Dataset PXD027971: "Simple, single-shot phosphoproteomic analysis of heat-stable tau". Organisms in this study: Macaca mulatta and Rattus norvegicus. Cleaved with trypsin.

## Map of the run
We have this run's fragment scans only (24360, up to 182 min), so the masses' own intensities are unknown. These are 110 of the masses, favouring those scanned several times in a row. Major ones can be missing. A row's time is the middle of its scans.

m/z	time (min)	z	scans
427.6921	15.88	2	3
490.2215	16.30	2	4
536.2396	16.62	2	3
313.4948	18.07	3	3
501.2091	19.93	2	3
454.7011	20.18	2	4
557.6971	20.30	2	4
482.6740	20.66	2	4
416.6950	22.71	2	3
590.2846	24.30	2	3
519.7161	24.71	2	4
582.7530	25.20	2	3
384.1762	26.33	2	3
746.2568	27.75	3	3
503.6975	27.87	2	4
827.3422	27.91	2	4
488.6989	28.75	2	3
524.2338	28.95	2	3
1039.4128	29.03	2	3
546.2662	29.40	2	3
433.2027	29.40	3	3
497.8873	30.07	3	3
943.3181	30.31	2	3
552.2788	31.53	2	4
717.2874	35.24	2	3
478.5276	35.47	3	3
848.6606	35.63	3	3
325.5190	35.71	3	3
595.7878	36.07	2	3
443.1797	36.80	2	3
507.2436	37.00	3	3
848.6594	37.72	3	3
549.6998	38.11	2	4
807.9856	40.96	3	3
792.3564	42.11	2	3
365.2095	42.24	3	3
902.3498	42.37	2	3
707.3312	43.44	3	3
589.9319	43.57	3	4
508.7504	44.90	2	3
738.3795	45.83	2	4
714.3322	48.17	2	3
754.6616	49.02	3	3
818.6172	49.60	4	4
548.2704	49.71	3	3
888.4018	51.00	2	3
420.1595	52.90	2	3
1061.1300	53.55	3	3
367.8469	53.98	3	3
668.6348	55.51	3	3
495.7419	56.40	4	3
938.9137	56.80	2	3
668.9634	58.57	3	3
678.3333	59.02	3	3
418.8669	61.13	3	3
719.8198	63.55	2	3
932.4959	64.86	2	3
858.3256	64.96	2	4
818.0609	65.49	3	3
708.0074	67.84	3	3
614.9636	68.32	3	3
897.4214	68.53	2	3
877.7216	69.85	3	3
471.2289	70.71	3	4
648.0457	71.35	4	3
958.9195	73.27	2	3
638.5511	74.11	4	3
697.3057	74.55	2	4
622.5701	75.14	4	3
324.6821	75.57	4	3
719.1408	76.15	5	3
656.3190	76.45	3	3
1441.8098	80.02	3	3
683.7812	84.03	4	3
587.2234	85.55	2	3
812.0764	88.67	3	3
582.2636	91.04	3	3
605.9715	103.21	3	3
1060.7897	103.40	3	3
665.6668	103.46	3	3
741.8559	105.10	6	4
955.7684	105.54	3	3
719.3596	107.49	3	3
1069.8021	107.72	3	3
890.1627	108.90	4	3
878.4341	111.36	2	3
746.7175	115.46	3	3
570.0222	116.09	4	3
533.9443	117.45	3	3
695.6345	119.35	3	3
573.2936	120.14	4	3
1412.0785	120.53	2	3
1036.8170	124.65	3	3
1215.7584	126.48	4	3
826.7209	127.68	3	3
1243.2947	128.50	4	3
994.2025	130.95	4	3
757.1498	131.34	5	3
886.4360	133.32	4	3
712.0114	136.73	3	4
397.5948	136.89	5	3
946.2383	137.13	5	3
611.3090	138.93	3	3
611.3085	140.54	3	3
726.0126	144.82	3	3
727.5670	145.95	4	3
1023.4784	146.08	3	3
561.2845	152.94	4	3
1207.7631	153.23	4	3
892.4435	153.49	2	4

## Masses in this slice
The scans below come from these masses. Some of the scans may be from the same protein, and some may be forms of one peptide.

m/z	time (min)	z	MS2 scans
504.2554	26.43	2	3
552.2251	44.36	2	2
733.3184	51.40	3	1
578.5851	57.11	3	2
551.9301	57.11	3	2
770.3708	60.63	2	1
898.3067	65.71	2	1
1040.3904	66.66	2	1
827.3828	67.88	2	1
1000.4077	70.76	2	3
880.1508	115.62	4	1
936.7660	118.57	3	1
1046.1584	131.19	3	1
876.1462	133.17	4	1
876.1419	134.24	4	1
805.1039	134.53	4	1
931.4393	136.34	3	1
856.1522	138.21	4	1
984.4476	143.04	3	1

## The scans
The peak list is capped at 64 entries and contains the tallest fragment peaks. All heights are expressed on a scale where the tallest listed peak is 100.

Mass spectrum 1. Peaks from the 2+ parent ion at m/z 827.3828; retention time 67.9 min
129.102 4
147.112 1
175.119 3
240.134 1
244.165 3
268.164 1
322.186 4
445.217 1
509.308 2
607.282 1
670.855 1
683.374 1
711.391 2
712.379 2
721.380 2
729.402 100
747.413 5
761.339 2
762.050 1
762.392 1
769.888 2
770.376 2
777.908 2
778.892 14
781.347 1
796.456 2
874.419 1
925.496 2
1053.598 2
Explained peaks: 147.112 (y1 +K), 244.165 (y2 +P), 607.282 (y5 +PVS[+79.9663]), 781.347 (y7 +SS), 129.102 (y1-H2O), 509.308 (y5-H3PO4), 683.374 (y7-H3PO4), 796.456 (y8-H3PO4), 925.496 (y9-H3PO4), 1053.598 (y10-H3PO4), 670.855 (y13-H3PO4++), 721.380 (y14-H3PO4++)
ID: NTSAEKELSSPVS[+79.9663]PK
ID confidence: 0.85
Source protein: Microtubule associated protein 1A (EGK_17426, G7MX09)

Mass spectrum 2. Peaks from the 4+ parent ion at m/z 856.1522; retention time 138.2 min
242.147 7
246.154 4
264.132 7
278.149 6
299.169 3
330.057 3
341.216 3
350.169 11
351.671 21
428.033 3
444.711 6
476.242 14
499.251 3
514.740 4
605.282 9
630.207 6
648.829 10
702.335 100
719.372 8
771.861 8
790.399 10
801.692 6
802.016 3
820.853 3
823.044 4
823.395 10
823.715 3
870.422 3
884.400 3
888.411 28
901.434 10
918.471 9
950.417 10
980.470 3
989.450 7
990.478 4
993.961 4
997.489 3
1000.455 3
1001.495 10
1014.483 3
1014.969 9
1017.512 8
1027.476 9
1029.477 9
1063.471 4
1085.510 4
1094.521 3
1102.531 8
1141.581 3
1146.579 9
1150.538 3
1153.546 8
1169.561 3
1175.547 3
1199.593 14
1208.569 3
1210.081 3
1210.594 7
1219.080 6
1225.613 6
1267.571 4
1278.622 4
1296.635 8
Explained peaks: 246.154 (y2 +AR), 476.242 (y4 +TE), 605.282 (y5 +E), 702.335 (y6 +P), 351.671 (y6++), 888.411 (y7 +W), 444.711 (y7++), 1001.495 (y8 +L), 1199.593 (y10 +PT), 1296.635 (y11 +P), 648.829 (y11++), 820.853 (b14++), 1267.571 (b23++), 1085.510 (y9-NH3), 1027.476 (b9-H3PO4), 771.861 (b14-H3PO4++), 1014.483 (b19-H3PO4++)
ID: ERSEKEAQS[+79.9663]PSPPHPISMGPPTLWPETEAR
ID confidence: 0.40
Other contenders: ERSEKEAQSPS[+79.9663]PPHPISMGPPTLWPETEAR, 0.40; ERS[+79.9663]EKEAQSPSPPHPISMGPPTLWPETEAR, 0.10
Positional isomers that this scan does not fully resolve.
Source protein: Microtubule associated protein 1A (EGK_17426, G7MX09)

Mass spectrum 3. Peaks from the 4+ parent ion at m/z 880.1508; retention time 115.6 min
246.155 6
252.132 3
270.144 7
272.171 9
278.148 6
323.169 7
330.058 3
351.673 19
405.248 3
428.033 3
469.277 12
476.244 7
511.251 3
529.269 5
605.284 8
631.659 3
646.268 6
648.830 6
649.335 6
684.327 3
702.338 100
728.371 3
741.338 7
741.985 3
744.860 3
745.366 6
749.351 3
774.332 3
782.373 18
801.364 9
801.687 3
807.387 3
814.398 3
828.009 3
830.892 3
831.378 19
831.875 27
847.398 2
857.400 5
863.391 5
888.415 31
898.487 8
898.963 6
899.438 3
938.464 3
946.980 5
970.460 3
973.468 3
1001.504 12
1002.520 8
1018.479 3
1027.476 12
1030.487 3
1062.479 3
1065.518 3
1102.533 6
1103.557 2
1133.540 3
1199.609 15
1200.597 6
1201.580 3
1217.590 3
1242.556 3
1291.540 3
Explained peaks: 246.155 (y2 +AR), 476.244 (y4 +TE), 605.284 (y5 +E), 702.338 (y6 +P), 351.673 (y6++), 888.415 (y7 +W), 1001.504 (y8 +L), 1102.533 (y9 +T), 1199.609 (y10 +P), 648.830 (y11++ +P), 899.438 (y16++), 684.327 (y6-H2O), 1027.476 (b9-H3PO4), 1291.540 (b11-H3PO4), 646.268 (b11-H3PO4++), 252.132 (int GPP), 649.335 (y11++ 13C)
ID: ERSEKEAQS[+79.9663]PS[+79.9663]PPHPISM[+15.9949]GPPTLWPETEAR
ID confidence: 0.70
Other contenders: ERS[+79.9663]EKEAQSPS[+79.9663]PPHPISM[+15.9949]GPPTLWPETEAR, 0.15
Positional isomers that this scan does not fully resolve.
Source protein: Microtubule associated protein 1A (EGK_17426, G7MX09)

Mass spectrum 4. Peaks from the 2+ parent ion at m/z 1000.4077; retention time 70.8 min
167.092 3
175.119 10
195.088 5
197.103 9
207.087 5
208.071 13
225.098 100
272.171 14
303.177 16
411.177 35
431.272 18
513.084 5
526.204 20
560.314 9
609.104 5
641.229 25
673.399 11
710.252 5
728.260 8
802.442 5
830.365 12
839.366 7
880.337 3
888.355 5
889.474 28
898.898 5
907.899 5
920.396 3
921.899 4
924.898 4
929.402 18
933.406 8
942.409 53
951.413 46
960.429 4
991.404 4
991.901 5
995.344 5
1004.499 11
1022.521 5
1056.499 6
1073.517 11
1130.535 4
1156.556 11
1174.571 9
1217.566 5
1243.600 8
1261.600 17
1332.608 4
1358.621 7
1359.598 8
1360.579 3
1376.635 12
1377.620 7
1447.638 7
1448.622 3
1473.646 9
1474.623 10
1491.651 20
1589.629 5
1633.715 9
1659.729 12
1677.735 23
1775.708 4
Explained peaks: 175.119 (y1 +R), 303.177 (y3 +GA), 431.272 (y4 +K), 560.314 (y5 +E), 673.399 (y6 +L), 802.442 (y7 +E), 889.474 (y8 +S), 1004.499 (y9 +D), 1589.629 (y14), 1775.708 (y15 +W), 888.355 (y15++), 225.098 (b2 +SH), 411.177 (b3 +W), 526.204 (b4 +D), 641.229 (b5 +D), 728.260 (b6 +S), 1073.517 (y10-H3PO4), 1174.571 (y11-H3PO4), 1261.600 (y12-H3PO4), 1376.635 (y13-H3PO4), 1491.651 (y14-H3PO4), 1677.735 (y15-H3PO4), 839.366 (y15-H3PO4++), 907.899 (y16-H3PO4++), 207.087 (b2-H2O), 710.252 (b6-H2O), 197.103 (a2), 951.413 (precursor-H3PO4++), 991.404 (precursor-H2O++), 991.901 (precursor-H2O++ 13C)
ID: SHWDDSTS[+79.9663]DSELEKGAR
ID confidence: 0.95
Source protein: Microtubule associated protein 1A (EGK_17426, G7MX09)

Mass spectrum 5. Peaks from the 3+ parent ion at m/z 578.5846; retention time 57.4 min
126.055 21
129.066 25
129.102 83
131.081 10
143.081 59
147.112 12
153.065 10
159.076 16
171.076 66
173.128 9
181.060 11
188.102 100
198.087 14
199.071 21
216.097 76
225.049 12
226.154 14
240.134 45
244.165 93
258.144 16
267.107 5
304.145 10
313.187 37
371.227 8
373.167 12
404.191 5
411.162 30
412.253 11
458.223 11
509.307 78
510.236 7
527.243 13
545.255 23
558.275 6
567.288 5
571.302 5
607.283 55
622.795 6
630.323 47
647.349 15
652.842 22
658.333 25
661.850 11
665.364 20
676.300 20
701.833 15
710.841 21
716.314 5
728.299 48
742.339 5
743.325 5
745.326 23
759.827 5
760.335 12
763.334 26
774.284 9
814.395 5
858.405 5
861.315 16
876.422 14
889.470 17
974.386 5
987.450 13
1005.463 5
Relative to scan 1, the neutral mass is about 79.98 Da heavier. Shared peaks include scan 1's y1, y2 and y5. Moved by the same mass: that scan's y7 to 861.315.
Explained peaks: 147.112 (y1 +K), 244.165 (y2 +P), 411.162 (y3 +S[+79.9663]), 510.236 (y4 +V), 607.283 (y5 +P), 304.145 (y5++), 774.284 (y6 +S[+79.9663]), 861.315 (y7 +S), 974.386 (y8 +L), 716.314 (y12++), 759.827 (y13++ +S), 216.097 (b2 +NT), 129.102 (y1-H2O), 226.154 (y2-H2O), 313.187 (y3-H3PO4), 412.253 (y4-H3PO4), 509.307 (y5-H3PO4), 676.300 (y6-H3PO4), 763.334 (y7-H3PO4), 876.422 (y8-H3PO4), 1005.463 (y9-H3PO4), 567.288 (y10-H3PO4++), 710.841 (y13-H3PO4++), 198.087 (b2-H2O), 199.071 (b2-NH3), 742.339 (b7-H2O), 743.325 (b7-NH3), 745.326 (b14-H3PO4++), 188.102 (a2), 131.081 (int SA-CO), 159.076 (int SA), 240.134 (int EK-H2O), 258.144 (int EK), 371.227 (int KEL), 458.223 (int AEKE)
ID: NTSAEKELSS[+79.9663]PVS[+79.9663]PK
ID confidence: 0.95
Source protein: Microtubule associated protein 1A (EGK_17426, G7MX09)

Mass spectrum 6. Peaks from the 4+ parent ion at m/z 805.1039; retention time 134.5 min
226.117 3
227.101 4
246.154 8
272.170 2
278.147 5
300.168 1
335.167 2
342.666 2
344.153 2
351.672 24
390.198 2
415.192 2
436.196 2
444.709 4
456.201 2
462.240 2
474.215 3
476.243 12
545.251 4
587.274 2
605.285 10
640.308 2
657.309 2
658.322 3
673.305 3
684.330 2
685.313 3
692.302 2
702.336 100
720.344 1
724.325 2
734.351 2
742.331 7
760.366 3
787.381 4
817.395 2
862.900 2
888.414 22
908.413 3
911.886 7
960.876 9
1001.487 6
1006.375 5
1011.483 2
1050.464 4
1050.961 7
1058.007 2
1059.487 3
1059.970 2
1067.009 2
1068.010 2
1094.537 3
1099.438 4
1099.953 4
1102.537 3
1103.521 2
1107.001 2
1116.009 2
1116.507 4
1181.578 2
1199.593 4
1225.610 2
Explained peaks: 246.154 (y2 +AR), 476.243 (y4 +TE), 605.285 (y5 +E), 702.336 (y6 +P), 351.672 (y6++), 888.414 (y7 +W), 444.709 (y7++), 1001.487 (y8 +L), 1102.537 (y9 +T), 1199.593 (y10 +P), 474.215 (b4), 545.251 (b5 +A), 673.305 (b6 +Q), 960.876 (b17++), 587.274 (y5-H2O), 684.330 (y6-H2O), 685.313 (y6-NH3), 342.666 (y6-H2O++), 436.196 (y7-NH3++), 1181.578 (y10-H2O), 640.308 (y11-NH3++), 734.351 (y13-NH3++), 456.201 (b4-H2O), 742.331 (b7-H3PO4), 1006.375 (b9-H3PO4), 911.886 (b17-H3PO4++), 1099.438 (b20-H2O++), 1116.009 (b21-H3PO4++), 227.101 (int PE), 300.168 (int LW), 1116.507 (b21-H3PO4++ 13C)
ID: SEKEAQS[+79.9663]PS[+79.9663]PPHPISMGPPTLWPETEAR picked at isotope +1
ID confidence: 0.65
Other contenders: SEKEAQS[+79.9663]PSPPHPIS[+79.9663]MGPPTLWPETEAR picked at isotope +1, 0.30
Positional isomers that this scan does not fully resolve.
Source protein: Microtubule associated protein 1A (EGK_17426, G7MX09)

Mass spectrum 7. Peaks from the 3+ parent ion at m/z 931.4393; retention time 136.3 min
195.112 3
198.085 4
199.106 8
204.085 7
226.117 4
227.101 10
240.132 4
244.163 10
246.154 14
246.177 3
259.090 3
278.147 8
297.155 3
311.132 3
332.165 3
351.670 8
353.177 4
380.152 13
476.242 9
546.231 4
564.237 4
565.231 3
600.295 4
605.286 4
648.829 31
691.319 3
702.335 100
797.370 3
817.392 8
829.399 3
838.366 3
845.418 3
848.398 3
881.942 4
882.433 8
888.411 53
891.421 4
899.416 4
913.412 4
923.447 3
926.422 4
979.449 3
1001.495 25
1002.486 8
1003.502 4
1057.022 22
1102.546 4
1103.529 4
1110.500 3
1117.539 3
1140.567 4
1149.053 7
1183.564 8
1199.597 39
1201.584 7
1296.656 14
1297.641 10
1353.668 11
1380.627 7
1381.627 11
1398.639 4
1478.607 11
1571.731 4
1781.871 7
Explained peaks: 246.154 (y2 +AR), 476.242 (y4 +TE), 605.286 (y5 +E), 702.335 (y6 +P), 351.670 (y6++), 888.411 (y7 +W), 1001.495 (y8 +L), 1102.546 (y9 +T), 1199.597 (y10 +P), 600.295 (y10++), 1296.656 (y11 +P), 648.829 (y11++), 1353.668 (y12 +G), 1571.731 (y14 +SM), 1781.871 (y16 +PI), 1057.022 (y19++ +PPH), 1149.053 (y21++ +PS), 882.433 (y16-H2O++), 1183.564 (y22-H3PO4++), 311.132 (b3-H2O), 913.412 (b9-H3PO4), 1398.639 (b14-H3PO4), 1478.607 (b14-H2O), 195.112 (int PP), 199.106 (int PT), 227.101 (int PE), 353.177 (int GPPT)
ID: EAQS[+79.9663]PSPPHPISMGPPTLWPETEAR
ID confidence: 0.80
Other contenders: EAQSPS[+79.9663]PPHPISMGPPTLWPETEAR, 0.05
Positional isomers that this scan does not fully resolve.
Source protein: Microtubule associated protein 1A (EGK_17426, G7MX09)

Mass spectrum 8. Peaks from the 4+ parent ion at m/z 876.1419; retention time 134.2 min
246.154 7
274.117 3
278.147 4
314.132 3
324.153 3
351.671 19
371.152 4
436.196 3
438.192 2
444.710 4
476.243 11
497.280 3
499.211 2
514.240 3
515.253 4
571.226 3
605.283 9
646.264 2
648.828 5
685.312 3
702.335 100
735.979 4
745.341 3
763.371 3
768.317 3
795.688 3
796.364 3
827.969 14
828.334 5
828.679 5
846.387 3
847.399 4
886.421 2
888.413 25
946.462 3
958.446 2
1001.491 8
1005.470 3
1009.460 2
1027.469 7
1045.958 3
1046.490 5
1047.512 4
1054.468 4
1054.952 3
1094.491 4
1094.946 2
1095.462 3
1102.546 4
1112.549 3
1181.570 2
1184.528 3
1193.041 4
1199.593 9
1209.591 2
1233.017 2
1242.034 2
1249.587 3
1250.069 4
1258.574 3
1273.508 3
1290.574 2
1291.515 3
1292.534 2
Explained peaks: 246.154 (y2 +AR), 476.243 (y4 +TE), 605.283 (y5 +E), 702.335 (y6 +P), 351.671 (y6++), 888.413 (y7 +W), 444.710 (y7++), 1001.491 (y8 +L), 1102.546 (y9 +T), 1199.593 (y10 +P), 648.828 (y11++ +P), 958.446 (b8), 768.317 (b20+++), 685.312 (y6-NH3), 436.196 (y7-NH3++), 1027.469 (b9-H3PO4), 514.240 (b9-H3PO4++), 1291.515 (b11-H3PO4), 646.264 (b11-H3PO4++), 1054.468 (b19-H3PO4++), 1258.574 (b23-H3PO4++)
ID: ERSEKEAQS[+79.9663]PS[+79.9663]PPHPISMGPPTLWPETEAR
ID confidence: 0.80
Other contenders: ERSEKEAQS[+79.9663]PSPPHPIS[+79.9663]MGPPTLWPETEAR, 0.05
Positional isomers that this scan does not fully resolve.
Source protein: Microtubule associated protein 1A (EGK_17426, G7MX09)

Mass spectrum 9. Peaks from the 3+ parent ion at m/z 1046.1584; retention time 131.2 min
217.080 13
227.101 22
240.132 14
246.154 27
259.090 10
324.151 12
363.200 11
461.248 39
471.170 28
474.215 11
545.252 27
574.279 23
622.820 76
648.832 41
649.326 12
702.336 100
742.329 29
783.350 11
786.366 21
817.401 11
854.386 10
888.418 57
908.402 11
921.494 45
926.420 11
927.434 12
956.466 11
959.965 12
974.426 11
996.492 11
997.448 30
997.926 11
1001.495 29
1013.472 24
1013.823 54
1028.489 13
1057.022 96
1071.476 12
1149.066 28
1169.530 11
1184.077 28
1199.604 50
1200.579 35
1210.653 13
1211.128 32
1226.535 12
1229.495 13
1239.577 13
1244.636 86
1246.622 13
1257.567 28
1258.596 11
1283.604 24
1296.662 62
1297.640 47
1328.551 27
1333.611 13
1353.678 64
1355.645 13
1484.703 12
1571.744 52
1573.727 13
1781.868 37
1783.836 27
Explained peaks: 246.154 (y2 +AR), 702.336 (y6), 888.418 (y7 +W), 1001.495 (y8 +L), 1199.604 (y10 +PT), 1296.662 (y11 +P), 648.832 (y11++), 1353.678 (y12 +G), 1484.703 (y13 +M), 1571.744 (y14 +S), 786.366 (y14++), 1781.868 (y16 +PI), 959.965 (y17++ +H), 1057.022 (y19++ +PP), 1149.066 (y21++ +PS), 217.080 (b2 +SE), 474.215 (b4 +KE), 545.252 (b5 +A), 783.350 (b14++), 742.329 (b7-H3PO4), 926.420 (b9-H3PO4), 1257.567 (b12-H3PO4), 1013.472 (precursor-H3PO4+++), 227.101 (int PE)
ID: SEKEAQS[+79.9663]PSPPHPISMGPPTLWPETEAR
ID confidence: 0.95
Source protein: Microtubule associated protein 1A (EGK_17426, G7MX09)

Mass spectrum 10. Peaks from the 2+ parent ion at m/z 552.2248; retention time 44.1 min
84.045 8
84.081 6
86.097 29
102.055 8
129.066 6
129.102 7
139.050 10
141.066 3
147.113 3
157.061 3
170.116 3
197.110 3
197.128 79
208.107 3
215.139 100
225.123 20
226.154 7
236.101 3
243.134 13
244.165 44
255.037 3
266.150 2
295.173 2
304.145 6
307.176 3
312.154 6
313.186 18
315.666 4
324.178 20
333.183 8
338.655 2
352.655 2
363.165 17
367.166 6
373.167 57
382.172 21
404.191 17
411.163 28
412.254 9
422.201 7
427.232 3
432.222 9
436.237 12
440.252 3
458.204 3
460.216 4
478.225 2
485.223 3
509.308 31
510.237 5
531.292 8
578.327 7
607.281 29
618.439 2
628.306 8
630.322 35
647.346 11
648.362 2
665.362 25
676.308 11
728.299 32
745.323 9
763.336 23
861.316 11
Against scan 1, the neutral mass is about 550.32 Da lighter. Recurring here: that scan's y1, y2 and y5.
Explained peaks: 147.113 (y1 +K), 244.165 (y2 +P), 411.163 (y3 +S[+79.9663]), 510.237 (y4 +V), 607.281 (y5 +P), 304.145 (y5++), 861.316 (y7 +SS[+79.9663]), 243.134 (b2 +EL), 129.102 (y1-H2O), 226.154 (y2-H2O), 313.186 (y3-H3PO4), 412.254 (y4-H3PO4), 509.308 (y5-H3PO4), 676.308 (y6-H3PO4), 338.655 (y6-H3PO4++), 763.336 (y7-H3PO4), 382.172 (y7-H3PO4++), 225.123 (b2-H2O), 312.154 (b3-H2O), 102.055 (a1), 215.139 (a2), 197.128 (int PV), 255.037 (int SS[+79.9663]), 84.045 (imm. E-H2O), 84.081 (imm. K-NH3), 86.097 (imm. L/I)
ID: ELSS[+79.9663]PVS[+79.9663]PK
ID confidence: 0.95
Source protein: Microtubule associated protein 1A (EGK_17426, G7MX09)

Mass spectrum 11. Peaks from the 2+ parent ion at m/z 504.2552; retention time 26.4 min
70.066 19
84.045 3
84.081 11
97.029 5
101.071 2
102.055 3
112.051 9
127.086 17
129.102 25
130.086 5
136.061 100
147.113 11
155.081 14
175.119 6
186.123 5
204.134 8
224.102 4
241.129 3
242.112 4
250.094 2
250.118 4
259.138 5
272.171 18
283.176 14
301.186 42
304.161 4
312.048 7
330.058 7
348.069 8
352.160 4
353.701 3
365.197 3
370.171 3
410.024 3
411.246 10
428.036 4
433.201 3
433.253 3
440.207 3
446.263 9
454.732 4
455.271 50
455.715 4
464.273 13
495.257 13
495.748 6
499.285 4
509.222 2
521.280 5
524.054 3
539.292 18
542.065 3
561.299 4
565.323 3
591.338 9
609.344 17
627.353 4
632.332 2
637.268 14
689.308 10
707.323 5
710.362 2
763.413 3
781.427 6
Explained peaks: 147.113 (y1 +K), 204.134 (y2 +G), 301.186 (y3 +P), 499.285 (y5 +PT), 186.123 (b2 +GK), 509.222 (b4 +RS[+79.9663]), 707.323 (b6 +PT), 129.102 (y1-H2O), 130.086 (y1-NH3), 283.176 (y3-H2O), 411.246 (b4-H3PO4), 609.344 (b6-H3PO4), 689.308 (b6-H2O), 353.701 (b7-H3PO4++), 763.413 (b8-H3PO4), 455.271 (precursor-H3PO4++), 70.066 (imm. P), 84.081 (imm. K-NH3)
ID: GKRS[+79.9663]PTPGK
ID confidence: 0.98
Source protein: Microtubule associated protein 1A (EGK_17426, G7MX09)

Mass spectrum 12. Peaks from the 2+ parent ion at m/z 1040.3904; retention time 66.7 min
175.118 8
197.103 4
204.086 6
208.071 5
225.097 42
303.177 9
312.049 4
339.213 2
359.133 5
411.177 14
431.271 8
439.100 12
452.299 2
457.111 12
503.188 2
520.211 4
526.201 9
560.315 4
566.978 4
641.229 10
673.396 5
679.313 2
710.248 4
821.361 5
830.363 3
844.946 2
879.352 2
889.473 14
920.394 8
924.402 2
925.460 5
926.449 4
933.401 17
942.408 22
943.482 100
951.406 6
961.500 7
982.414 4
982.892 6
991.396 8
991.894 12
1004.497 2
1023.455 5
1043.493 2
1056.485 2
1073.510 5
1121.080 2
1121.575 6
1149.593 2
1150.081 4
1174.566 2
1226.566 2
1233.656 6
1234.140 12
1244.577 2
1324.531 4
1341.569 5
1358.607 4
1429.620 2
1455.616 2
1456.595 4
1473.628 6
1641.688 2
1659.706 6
Compared with scan 4, this peptide measures about 79.97 Da heavier. Recurring here: scan 4's b5, y1, y3, y4, y5, y6, y8 and y9.
Explained peaks: 175.118 (y1 +R), 303.177 (y3 +GA), 431.271 (y4 +K), 560.315 (y5 +E), 673.396 (y6 +L), 889.473 (y8 +SE), 1004.497 (y9 +D), 225.097 (b2 +SH), 411.177 (b3 +W), 526.201 (b4 +D), 641.229 (b5 +D), 1073.510 (y10-H3PO4), 1174.566 (y11-H3PO4), 1341.569 (y12-H3PO4), 1456.595 (y13-H3PO4), 879.352 (y15-H3PO4++), 710.248 (b6-H3PO4), 197.103 (a2), 991.396 (precursor-H3PO4++), 991.894 (precursor-H3PO4++ 13C)
ID: SHWDDS[+79.9663]TS[+79.9663]DSELEKGAR
ID confidence: 0.90
Other contenders: SHWDDS[+79.9663]T[+79.9663]SDSELEKGAR, 0.05
Positional isomers that this scan does not fully resolve.
Source protein: Microtubule associated protein 1A (EGK_17426, G7MX09)

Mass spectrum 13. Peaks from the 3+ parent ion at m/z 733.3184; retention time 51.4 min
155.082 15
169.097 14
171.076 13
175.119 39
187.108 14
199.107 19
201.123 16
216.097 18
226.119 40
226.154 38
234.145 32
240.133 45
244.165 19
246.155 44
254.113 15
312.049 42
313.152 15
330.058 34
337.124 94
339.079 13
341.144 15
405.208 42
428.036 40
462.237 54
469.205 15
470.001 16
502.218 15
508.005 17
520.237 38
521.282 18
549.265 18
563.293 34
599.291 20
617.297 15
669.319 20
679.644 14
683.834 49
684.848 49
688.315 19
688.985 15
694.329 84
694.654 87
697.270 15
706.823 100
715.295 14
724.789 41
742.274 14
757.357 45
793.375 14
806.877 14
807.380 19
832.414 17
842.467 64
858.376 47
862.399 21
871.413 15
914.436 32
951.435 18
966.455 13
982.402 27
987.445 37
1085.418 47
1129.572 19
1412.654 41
Explained peaks: 234.145 (y2 +SK), 462.237 (y4 +PM), 549.265 (y5 +S), 858.376 (y8 +DGH), 1412.654 (y13), 706.823 (y13++), 757.357 (y14++ +T), 806.877 (y15++ +V), 914.436 (y17++ +SQ), 982.402 (b18++), 862.399 (y16-NH3++), 171.076 (b2-H3PO4), 807.380 (y15++ 13C)
ID: S[+79.9663]TTSQVTPAEEKDGHSPMSK picked at isotope +1
ID confidence: 0.40
Other contenders: S[+79.9663]TTSQ[+0.9840]VTPAEEKDGHSPMSK, 0.30; ST[+79.9663]TSQVTPAEEKDGHSPMSK picked at isotope +1, 0.15
Source protein: Microtubule associated protein 1A (EGK_17426, G7MX09)

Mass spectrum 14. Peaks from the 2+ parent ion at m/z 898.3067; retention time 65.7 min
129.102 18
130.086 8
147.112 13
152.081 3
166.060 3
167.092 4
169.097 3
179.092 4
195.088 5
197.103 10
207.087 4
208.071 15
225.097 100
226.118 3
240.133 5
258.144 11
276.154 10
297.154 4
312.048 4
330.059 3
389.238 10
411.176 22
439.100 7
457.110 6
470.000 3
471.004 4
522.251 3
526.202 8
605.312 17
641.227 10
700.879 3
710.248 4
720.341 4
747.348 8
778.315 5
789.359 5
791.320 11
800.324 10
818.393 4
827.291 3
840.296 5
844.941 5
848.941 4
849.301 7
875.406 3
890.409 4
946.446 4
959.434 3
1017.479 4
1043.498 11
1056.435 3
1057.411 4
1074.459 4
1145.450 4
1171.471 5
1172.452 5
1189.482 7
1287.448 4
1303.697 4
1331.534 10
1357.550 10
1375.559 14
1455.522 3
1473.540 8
Against scan 4, this peptide measures about 204.20 Da lighter. Recurring here: scan 4's b2, b3, b4 and b5.
Explained peaks: 147.112 (y1 +K), 276.154 (y2 +E), 389.238 (y3 +L), 605.312 (y5 +SE), 720.341 (y6 +D), 225.097 (b2 +SH), 411.176 (b3 +W), 526.202 (b4 +D), 641.227 (b5 +D), 129.102 (y1-H2O), 130.086 (y1-NH3), 258.144 (y2-H2O), 789.359 (y7-H3PO4), 890.409 (y8-H3PO4), 1057.411 (y9-H3PO4), 1287.448 (y11-H3PO4), 1473.540 (y12-H3PO4), 207.087 (b2-H2O), 710.248 (b6-H3PO4), 197.103 (a2)
ID: SHWDDS[+79.9663]TS[+79.9663]DSELEK
ID confidence: 0.90
Other contenders: SHWDDS[+79.9663]T[+79.9663]SDSELEK, 0.10
Positional isomers that this scan does not fully resolve.
Source protein: Microtubule associated protein 1A (EGK_17426, G7MX09)

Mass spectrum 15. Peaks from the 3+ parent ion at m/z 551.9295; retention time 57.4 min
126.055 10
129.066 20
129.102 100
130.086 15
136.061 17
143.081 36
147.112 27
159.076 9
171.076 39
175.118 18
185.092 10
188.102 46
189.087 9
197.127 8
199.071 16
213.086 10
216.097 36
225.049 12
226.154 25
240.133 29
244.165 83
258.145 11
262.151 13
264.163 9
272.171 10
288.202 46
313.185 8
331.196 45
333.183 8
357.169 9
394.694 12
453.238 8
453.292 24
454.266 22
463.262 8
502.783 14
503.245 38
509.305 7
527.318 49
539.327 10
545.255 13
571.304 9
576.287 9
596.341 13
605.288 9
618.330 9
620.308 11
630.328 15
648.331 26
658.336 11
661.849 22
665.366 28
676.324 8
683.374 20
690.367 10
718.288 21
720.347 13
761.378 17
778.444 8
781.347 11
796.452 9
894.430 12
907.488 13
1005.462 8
The same neutral mass as scan 1, at another charge, but 11 min earlier. A modification may sit on another residue here, which would move the fragments between the two sites. Shared peaks include that scan's y1, y2 and y7.
Explained peaks: 147.112 (y1 +K), 244.165 (y2 +P), 331.196 (y3 +S), 527.318 (y5 +PV), 264.163 (y5++), 781.347 (y7 +SS[+79.9663]), 894.430 (y8 +L), 576.287 (y10++ +KE), 676.324 (y12++ +AE), 216.097 (b2 +NT), 129.102 (y1-H2O), 130.086 (y1-NH3), 226.154 (y2-H2O), 313.185 (y3-H2O), 509.305 (y5-H2O), 596.341 (y6-H3PO4), 683.374 (y7-H3PO4), 796.452 (y8-H3PO4), 1005.462 (y9-H2O), 199.071 (b2-NH3), 188.102 (a2)
ID: NTSAEKELSS[+79.9663]PVSPK
ID confidence: 0.90
Other contenders: NTSAEKELS[+79.9663]SPVSPK, 0.10
Positional isomers that this scan does not fully resolve.
Source protein: Microtubule associated protein 1A (EGK_17426, G7MX09)

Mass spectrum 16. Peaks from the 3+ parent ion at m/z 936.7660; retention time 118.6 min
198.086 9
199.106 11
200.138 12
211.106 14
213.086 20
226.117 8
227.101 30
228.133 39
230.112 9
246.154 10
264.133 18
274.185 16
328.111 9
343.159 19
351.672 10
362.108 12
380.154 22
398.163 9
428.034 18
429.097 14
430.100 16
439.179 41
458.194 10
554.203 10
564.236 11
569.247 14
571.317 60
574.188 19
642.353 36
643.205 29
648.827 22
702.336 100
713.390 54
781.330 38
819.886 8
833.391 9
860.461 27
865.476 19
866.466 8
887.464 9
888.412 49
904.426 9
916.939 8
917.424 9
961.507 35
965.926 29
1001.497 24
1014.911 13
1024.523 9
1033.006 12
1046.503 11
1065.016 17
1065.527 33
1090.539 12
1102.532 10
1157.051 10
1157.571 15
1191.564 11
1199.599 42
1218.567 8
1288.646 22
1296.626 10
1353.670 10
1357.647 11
Relative to scan 9, the neutral mass is about 328.18 Da lighter. Recurring here: that scan's y2, y6, y7, y8, y10, y11++ and y12.
Explained peaks: 246.154 (y2 +AR), 702.336 (y6), 351.672 (y6++), 888.412 (y7 +W), 1001.497 (y8 +L), 1102.532 (y9 +T), 1199.599 (y10 +P), 648.827 (y11++ +P), 1353.670 (y12 +G), 1065.016 (y19++), 1157.051 (y21++ +PS), 230.112 (y4-NH3++), 343.159 (y6-NH3++), 1191.564 (y22-H3PO4++), 398.163 (b4-H3PO4), 1065.527 (y19++ 13C)
ID: EAQS[+79.9663]PSPPHPISM[+15.9949]GPPTLWPETEAR
ID confidence: 0.80
Other contenders: EAQSPS[+79.9663]PPHPISM[+15.9949]GPPTLWPETEAR, 0.10
Positional isomers that this scan does not fully resolve.
Source protein: Microtubule associated protein 1A (EGK_17426, G7MX09)

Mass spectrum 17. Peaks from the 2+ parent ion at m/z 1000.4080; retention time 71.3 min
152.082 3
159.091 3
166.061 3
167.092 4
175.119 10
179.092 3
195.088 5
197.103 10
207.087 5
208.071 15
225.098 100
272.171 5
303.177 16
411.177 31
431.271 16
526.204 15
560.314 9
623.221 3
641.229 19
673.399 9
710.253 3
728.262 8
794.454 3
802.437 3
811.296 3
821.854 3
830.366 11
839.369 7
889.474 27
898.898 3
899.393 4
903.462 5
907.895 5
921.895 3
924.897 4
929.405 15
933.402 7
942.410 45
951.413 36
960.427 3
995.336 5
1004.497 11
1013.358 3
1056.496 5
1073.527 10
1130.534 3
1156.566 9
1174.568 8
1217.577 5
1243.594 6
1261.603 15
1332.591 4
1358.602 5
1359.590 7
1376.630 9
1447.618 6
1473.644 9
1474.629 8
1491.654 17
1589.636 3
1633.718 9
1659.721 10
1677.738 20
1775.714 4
Same precursor as scan 4. Recurring here: scan 4's y4, y5, y6, y7, y8, y9, y14 and y15.
Explained peaks: 175.119 (y1 +R), 303.177 (y3 +GA), 431.271 (y4 +K), 560.314 (y5 +E), 673.399 (y6 +L), 802.437 (y7 +E), 889.474 (y8 +S), 1004.497 (y9 +D), 1589.636 (y14), 1775.714 (y15 +W), 225.098 (b2 +SH), 411.177 (b3 +W), 526.204 (b4 +D), 641.229 (b5 +D), 728.262 (b6 +S), 1073.527 (y10-H3PO4), 1174.568 (y11-H3PO4), 1261.603 (y12-H3PO4), 1376.630 (y13-H3PO4), 1491.654 (y14-H3PO4), 1677.738 (y15-H3PO4), 839.369 (y15-H3PO4++), 907.895 (y16-H3PO4++), 207.087 (b2-H2O), 623.221 (b5-H2O), 710.253 (b6-H2O), 811.296 (b7-H2O), 1013.358 (b9-H3PO4), 197.103 (a2), 951.413 (precursor-H3PO4++), 159.091 (imm. W)
ID: SHWDDSTS[+79.9663]DSELEKGAR
ID confidence: 0.90
Other contenders: SHWDDST[+79.9663]SDSELEKGAR, 0.05
Positional isomers that this scan does not fully resolve.
Source protein: Microtubule associated protein 1A (EGK_17426, G7MX09)

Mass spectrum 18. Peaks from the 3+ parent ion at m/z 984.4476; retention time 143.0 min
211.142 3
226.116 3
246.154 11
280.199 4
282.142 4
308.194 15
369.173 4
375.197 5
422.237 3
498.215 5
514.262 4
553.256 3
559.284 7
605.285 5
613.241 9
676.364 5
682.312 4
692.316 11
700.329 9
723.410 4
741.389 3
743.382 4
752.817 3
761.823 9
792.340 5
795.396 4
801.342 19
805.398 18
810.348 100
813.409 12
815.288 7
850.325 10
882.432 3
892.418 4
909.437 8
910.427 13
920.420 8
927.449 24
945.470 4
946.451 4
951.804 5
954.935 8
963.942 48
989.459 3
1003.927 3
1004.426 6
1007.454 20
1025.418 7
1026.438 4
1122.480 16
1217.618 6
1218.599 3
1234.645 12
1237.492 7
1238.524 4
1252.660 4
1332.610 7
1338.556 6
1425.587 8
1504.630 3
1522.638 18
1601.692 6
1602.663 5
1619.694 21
Explained peaks: 246.154 (y2 +AR), 375.197 (y3 +E), 605.285 (y5 +TE), 692.316 (y6 +S), 805.398 (y7 +L), 920.420 (y8 +D), 1007.454 (y9 +S), 1338.556 (y12 +TDD), 1425.587 (y13 +S), 1522.638 (y14 +P), 761.823 (y14++), 1619.694 (y15 +P), 810.348 (y15++), 963.942 (y18++ +PPL), 1025.418 (b9), 1122.480 (b10 +P), 1332.610 (b12 +PL), 1504.630 (y14-H2O), 752.817 (y14-H2O++), 1601.692 (y15-H2O), 1602.663 (y15-NH3), 801.342 (y15-H2O++), 954.935 (y18-H2O++), 282.142 (b3-H2O), 369.173 (b4-H3PO4), 553.256 (b6-H3PO4), 700.329 (b7-H3PO4), 813.409 (b8-H3PO4), 927.449 (b9-H3PO4), 1234.645 (b12-H3PO4), 211.142 (int PL), 308.194 (int PPL), 422.237 (int LNPP), 498.215 (int PPSTD), 559.284 (int PSFLN), 613.241 (int PPSTDD)
ID: GELS[+79.9663]PSFLNPPLPPSTDDSDLSTEEAR
ID confidence: 0.85
Other contenders: GELSPS[+79.9663]FLNPPLPPSTDDSDLSTEEAR, 0.15
Positional isomers that this scan does not fully resolve.
Source protein: Microtubule associated protein 1A (EGK_17426, G7MX09)

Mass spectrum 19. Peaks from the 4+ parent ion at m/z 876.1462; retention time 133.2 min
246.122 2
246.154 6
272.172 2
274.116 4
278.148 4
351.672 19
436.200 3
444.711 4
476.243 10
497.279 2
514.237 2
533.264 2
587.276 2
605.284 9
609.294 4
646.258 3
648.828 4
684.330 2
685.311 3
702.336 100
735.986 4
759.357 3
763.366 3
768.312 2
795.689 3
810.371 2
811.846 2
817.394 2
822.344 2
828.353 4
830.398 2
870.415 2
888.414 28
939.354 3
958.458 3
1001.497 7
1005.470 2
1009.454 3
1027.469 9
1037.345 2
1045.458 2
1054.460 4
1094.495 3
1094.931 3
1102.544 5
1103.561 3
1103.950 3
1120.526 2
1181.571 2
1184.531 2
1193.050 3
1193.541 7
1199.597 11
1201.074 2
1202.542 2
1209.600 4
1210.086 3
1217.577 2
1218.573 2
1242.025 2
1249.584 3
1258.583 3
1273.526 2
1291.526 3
Relative to scan 9, the neutral mass is about 365.10 Da heavier. Recurring here: that scan's y2, y6, y7, y8, y10 and y11++.
Explained peaks: 246.154 (y2 +AR), 476.243 (y4 +TE), 605.284 (y5 +E), 702.336 (y6 +P), 351.672 (y6++), 888.414 (y7 +W), 444.711 (y7++), 1001.497 (y8 +L), 1102.544 (y9 +T), 1199.597 (y10 +P), 648.828 (y11++ +P), 759.357 (b6), 830.398 (b7 +A), 958.458 (b8 +Q), 768.312 (b20+++), 587.276 (y5-H2O), 684.330 (y6-H2O), 685.311 (y6-NH3), 436.200 (y7-NH3++), 1027.469 (b9-H3PO4), 514.237 (b9-H3PO4++), 1291.526 (b11-H3PO4), 646.258 (b11-H3PO4++), 811.846 (b14-H3PO4++), 1054.460 (b19-H3PO4++), 1094.931 (b19-NH3++), 1242.025 (b22-H2O++), 1258.583 (b23-H3PO4++)
ID: ERSEKEAQS[+79.9663]PS[+79.9663]PPHPISMGPPTLWPETEAR
ID confidence: 0.95
Source protein: Microtubule associated protein 1A (EGK_17426, G7MX09)

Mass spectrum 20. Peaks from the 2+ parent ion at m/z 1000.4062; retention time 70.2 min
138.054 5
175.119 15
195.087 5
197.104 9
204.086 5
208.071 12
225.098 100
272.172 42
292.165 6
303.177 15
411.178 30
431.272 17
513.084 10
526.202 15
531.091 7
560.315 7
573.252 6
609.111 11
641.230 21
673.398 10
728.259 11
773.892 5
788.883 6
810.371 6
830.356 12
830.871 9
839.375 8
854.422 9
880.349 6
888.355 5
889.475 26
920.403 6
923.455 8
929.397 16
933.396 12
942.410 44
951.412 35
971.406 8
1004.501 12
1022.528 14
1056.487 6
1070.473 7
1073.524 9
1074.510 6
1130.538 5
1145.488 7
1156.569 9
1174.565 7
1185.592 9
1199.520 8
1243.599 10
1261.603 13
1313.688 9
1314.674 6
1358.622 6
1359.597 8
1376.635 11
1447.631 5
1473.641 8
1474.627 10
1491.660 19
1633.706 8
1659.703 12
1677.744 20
The same precursor as scan 4. Shared peaks include scan 4's y1, y3, y4, y5, y6, y8, y9 and y15++.
Explained peaks: 175.119 (y1 +R), 303.177 (y3 +GA), 431.272 (y4 +K), 560.315 (y5 +E), 673.398 (y6 +L), 889.475 (y8 +SE), 1004.501 (y9 +D), 888.355 (y15++), 225.098 (b2 +SH), 411.178 (b3 +W), 526.202 (b4 +D), 641.230 (b5 +D), 728.259 (b6 +S), 1073.524 (y10-H3PO4), 1174.565 (y11-H3PO4), 1261.603 (y12-H3PO4), 1376.635 (y13-H3PO4), 1491.660 (y14-H3PO4), 1677.744 (y15-H3PO4), 839.375 (y15-H3PO4++), 197.104 (a2), 951.412 (precursor-H3PO4++)
ID: SHWDDSTS[+79.9663]DSELEKGAR
ID confidence: 0.90
Other contenders: SHWDDST[+79.9663]SDSELEKGAR, 0.05
Positional isomers that this scan does not fully resolve.
Source protein: Microtubule associated protein 1A (EGK_17426, G7MX09)

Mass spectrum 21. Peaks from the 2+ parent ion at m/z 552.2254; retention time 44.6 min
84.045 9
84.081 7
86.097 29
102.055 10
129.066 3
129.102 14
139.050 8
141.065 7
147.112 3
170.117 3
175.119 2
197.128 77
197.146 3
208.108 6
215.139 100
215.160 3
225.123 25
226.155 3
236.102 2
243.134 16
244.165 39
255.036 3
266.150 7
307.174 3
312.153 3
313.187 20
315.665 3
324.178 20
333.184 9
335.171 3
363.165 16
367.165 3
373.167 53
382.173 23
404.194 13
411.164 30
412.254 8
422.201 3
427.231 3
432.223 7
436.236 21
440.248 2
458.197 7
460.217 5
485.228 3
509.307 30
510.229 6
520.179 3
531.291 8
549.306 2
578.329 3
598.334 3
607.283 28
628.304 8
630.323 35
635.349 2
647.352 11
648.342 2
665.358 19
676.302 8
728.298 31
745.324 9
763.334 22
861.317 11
The same precursor as scan 10. The peaks in common include scan 10's b2, y1, y2, y3, y4, y5 and y7.
Explained peaks: 147.112 (y1 +K), 244.165 (y2 +P), 411.164 (y3 +S[+79.9663]), 510.229 (y4 +V), 607.283 (y5 +P), 861.317 (y7 +SS[+79.9663]), 243.134 (b2 +EL), 129.102 (y1-H2O), 226.155 (y2-H2O), 313.187 (y3-H3PO4), 412.254 (y4-H3PO4), 509.307 (y5-H3PO4), 676.302 (y6-H3PO4), 763.334 (y7-H3PO4), 382.173 (y7-H3PO4++), 225.123 (b2-H2O), 312.153 (b3-H2O), 102.055 (a1), 215.139 (a2), 197.128 (int PV), 255.036 (int SS[+79.9663]), 84.045 (imm. E-H2O), 84.081 (imm. K-NH3), 86.097 (imm. L/I)
ID: ELSS[+79.9663]PVS[+79.9663]PK
ID confidence: 0.90
Other contenders: ELS[+79.9663]SPVS[+79.9663]PK, 0.10
Positional isomers that this scan does not fully resolve.
Source protein: Microtubule associated protein 1A (EGK_17426, G7MX09)

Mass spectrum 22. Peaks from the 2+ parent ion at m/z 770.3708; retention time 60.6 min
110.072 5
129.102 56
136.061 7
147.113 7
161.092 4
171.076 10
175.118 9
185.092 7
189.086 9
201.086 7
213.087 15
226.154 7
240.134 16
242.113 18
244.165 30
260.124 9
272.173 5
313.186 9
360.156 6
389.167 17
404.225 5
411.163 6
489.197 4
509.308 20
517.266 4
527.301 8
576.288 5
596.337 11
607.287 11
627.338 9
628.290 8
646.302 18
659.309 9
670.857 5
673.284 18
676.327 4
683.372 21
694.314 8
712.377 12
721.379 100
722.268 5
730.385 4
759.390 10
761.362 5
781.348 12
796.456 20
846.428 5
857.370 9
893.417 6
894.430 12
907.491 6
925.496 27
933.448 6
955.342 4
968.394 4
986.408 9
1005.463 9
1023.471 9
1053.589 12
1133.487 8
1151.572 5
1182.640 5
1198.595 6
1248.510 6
Relative to scan 1, this peptide measures about 114.02 Da lighter. Recurring here: that scan's y1, y2, y5 and y7.
Explained peaks: 147.113 (y1 +K), 244.165 (y2 +P), 411.163 (y3 +S[+79.9663]), 607.287 (y5 +PV), 694.314 (y6 +S), 781.348 (y7 +S), 894.430 (y8 +L), 1023.471 (y9 +E), 1151.572 (y10 +K), 576.288 (y10++), 676.327 (y12++ +AE), 189.086 (b2 +TS), 260.124 (b3 +A), 389.167 (b4 +E), 517.266 (b5 +K), 646.302 (b6 +E), 759.390 (b7 +L), 846.428 (b8 +S), 933.448 (b9 +S), 129.102 (y1-H2O), 226.154 (y2-H2O), 313.186 (y3-H3PO4), 509.308 (y5-H3PO4), 596.337 (y6-H3PO4), 683.372 (y7-H3PO4), 796.456 (y8-H3PO4), 925.496 (y9-H3PO4), 1005.463 (y9-H2O), 1053.589 (y10-H3PO4), 527.301 (y10-H3PO4++), 1182.640 (y11-H3PO4), 627.338 (y12-H3PO4++), 670.857 (y13-H3PO4++), 171.076 (b2-H2O), 242.113 (b3-H2O), 628.290 (b6-H2O), 1198.595 (b12-H3PO4), 161.092 (a2), 721.379 (precursor-H3PO4++), 761.362 (precursor-H2O++), 185.092 (int SP), 201.086 (int AE)
ID: TSAEKELSSPVS[+79.9663]PK
ID confidence: 0.99
Source protein: Microtubule associated protein 1A (EGK_17426, G7MX09)

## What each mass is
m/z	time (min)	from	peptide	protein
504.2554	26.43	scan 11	GKRS[+79.9663]PTPGK	Microtubule associated protein 1A (G7MX09)
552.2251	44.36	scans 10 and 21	ELSS[+79.9663]PVS[+79.9663]PK	Microtubule associated protein 1A (G7MX09)
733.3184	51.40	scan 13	S[+79.9663]TTSQVTPAEEKDGHSPMSK picked at isotope +1 (modification uncertain)	Microtubule associated protein 1A (G7MX09)
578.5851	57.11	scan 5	NTSAEKELSS[+79.9663]PVS[+79.9663]PK	Microtubule associated protein 1A (G7MX09)
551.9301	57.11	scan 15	NTSAEKELSS[+79.9663]PVSPK (site uncertain)	Microtubule associated protein 1A (G7MX09)
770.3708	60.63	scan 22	TSAEKELSSPVS[+79.9663]PK	Microtubule associated protein 1A (G7MX09)
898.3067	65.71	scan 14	SHWDDS[+79.9663]TS[+79.9663]DSELEK (site uncertain)	Microtubule associated protein 1A (G7MX09)
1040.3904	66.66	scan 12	SHWDDS[+79.9663]TS[+79.9663]DSELEKGAR (site uncertain)	Microtubule associated protein 1A (G7MX09)
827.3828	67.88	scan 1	NTSAEKELSSPVS[+79.9663]PK	Microtubule associated protein 1A (G7MX09)
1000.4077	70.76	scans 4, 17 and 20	SHWDDSTS[+79.9663]DSELEKGAR	Microtubule associated protein 1A (G7MX09)
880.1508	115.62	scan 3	ERSEKEAQS[+79.9663]PS[+79.9663]PPHPISM[+15.9949]GPPTLWPETEAR (site uncertain)	Microtubule associated protein 1A (G7MX09)
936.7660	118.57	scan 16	EAQS[+79.9663]PSPPHPISM[+15.9949]GPPTLWPETEAR (site uncertain)	Microtubule associated protein 1A (G7MX09)
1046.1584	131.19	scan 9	SEKEAQS[+79.9663]PSPPHPISMGPPTLWPETEAR	Microtubule associated protein 1A (G7MX09)
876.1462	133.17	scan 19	ERSEKEAQS[+79.9663]PS[+79.9663]PPHPISMGPPTLWPETEAR	Microtubule associated protein 1A (G7MX09)
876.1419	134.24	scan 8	ERSEKEAQS[+79.9663]PS[+79.9663]PPHPISMGPPTLWPETEAR (site uncertain)	Microtubule associated protein 1A (G7MX09)
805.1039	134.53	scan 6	SEKEAQS[+79.9663]PS[+79.9663]PPHPISMGPPTLWPETEAR picked at isotope +1 (site uncertain)	Microtubule associated protein 1A (G7MX09)
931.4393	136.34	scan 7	EAQS[+79.9663]PSPPHPISMGPPTLWPETEAR (site uncertain)	Microtubule associated protein 1A (G7MX09)
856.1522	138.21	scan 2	ERSEKEAQS[+79.9663]PSPPHPISMGPPTLWPETEAR (site uncertain)	Microtubule associated protein 1A (G7MX09)
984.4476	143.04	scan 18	GELS[+79.9663]PSFLNPPLPPSTDDSDLSTEEAR (site uncertain)	Microtubule associated protein 1A (G7MX09)

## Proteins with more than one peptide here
- Scans 1, 2, 3, 4, 5, 6, 7, 8, 9, 10, 11, 12, 13, 14, 15, 16, 17, 18, 19, 20, 21 and 22: 11 peptides of Microtubule associated protein 1A (EGK_17426, G7MX09). These scans cover residues 2291-2305, 2380-2426, 2727-2753, 2815-2823 and 2838-2857 of its 2992 residues.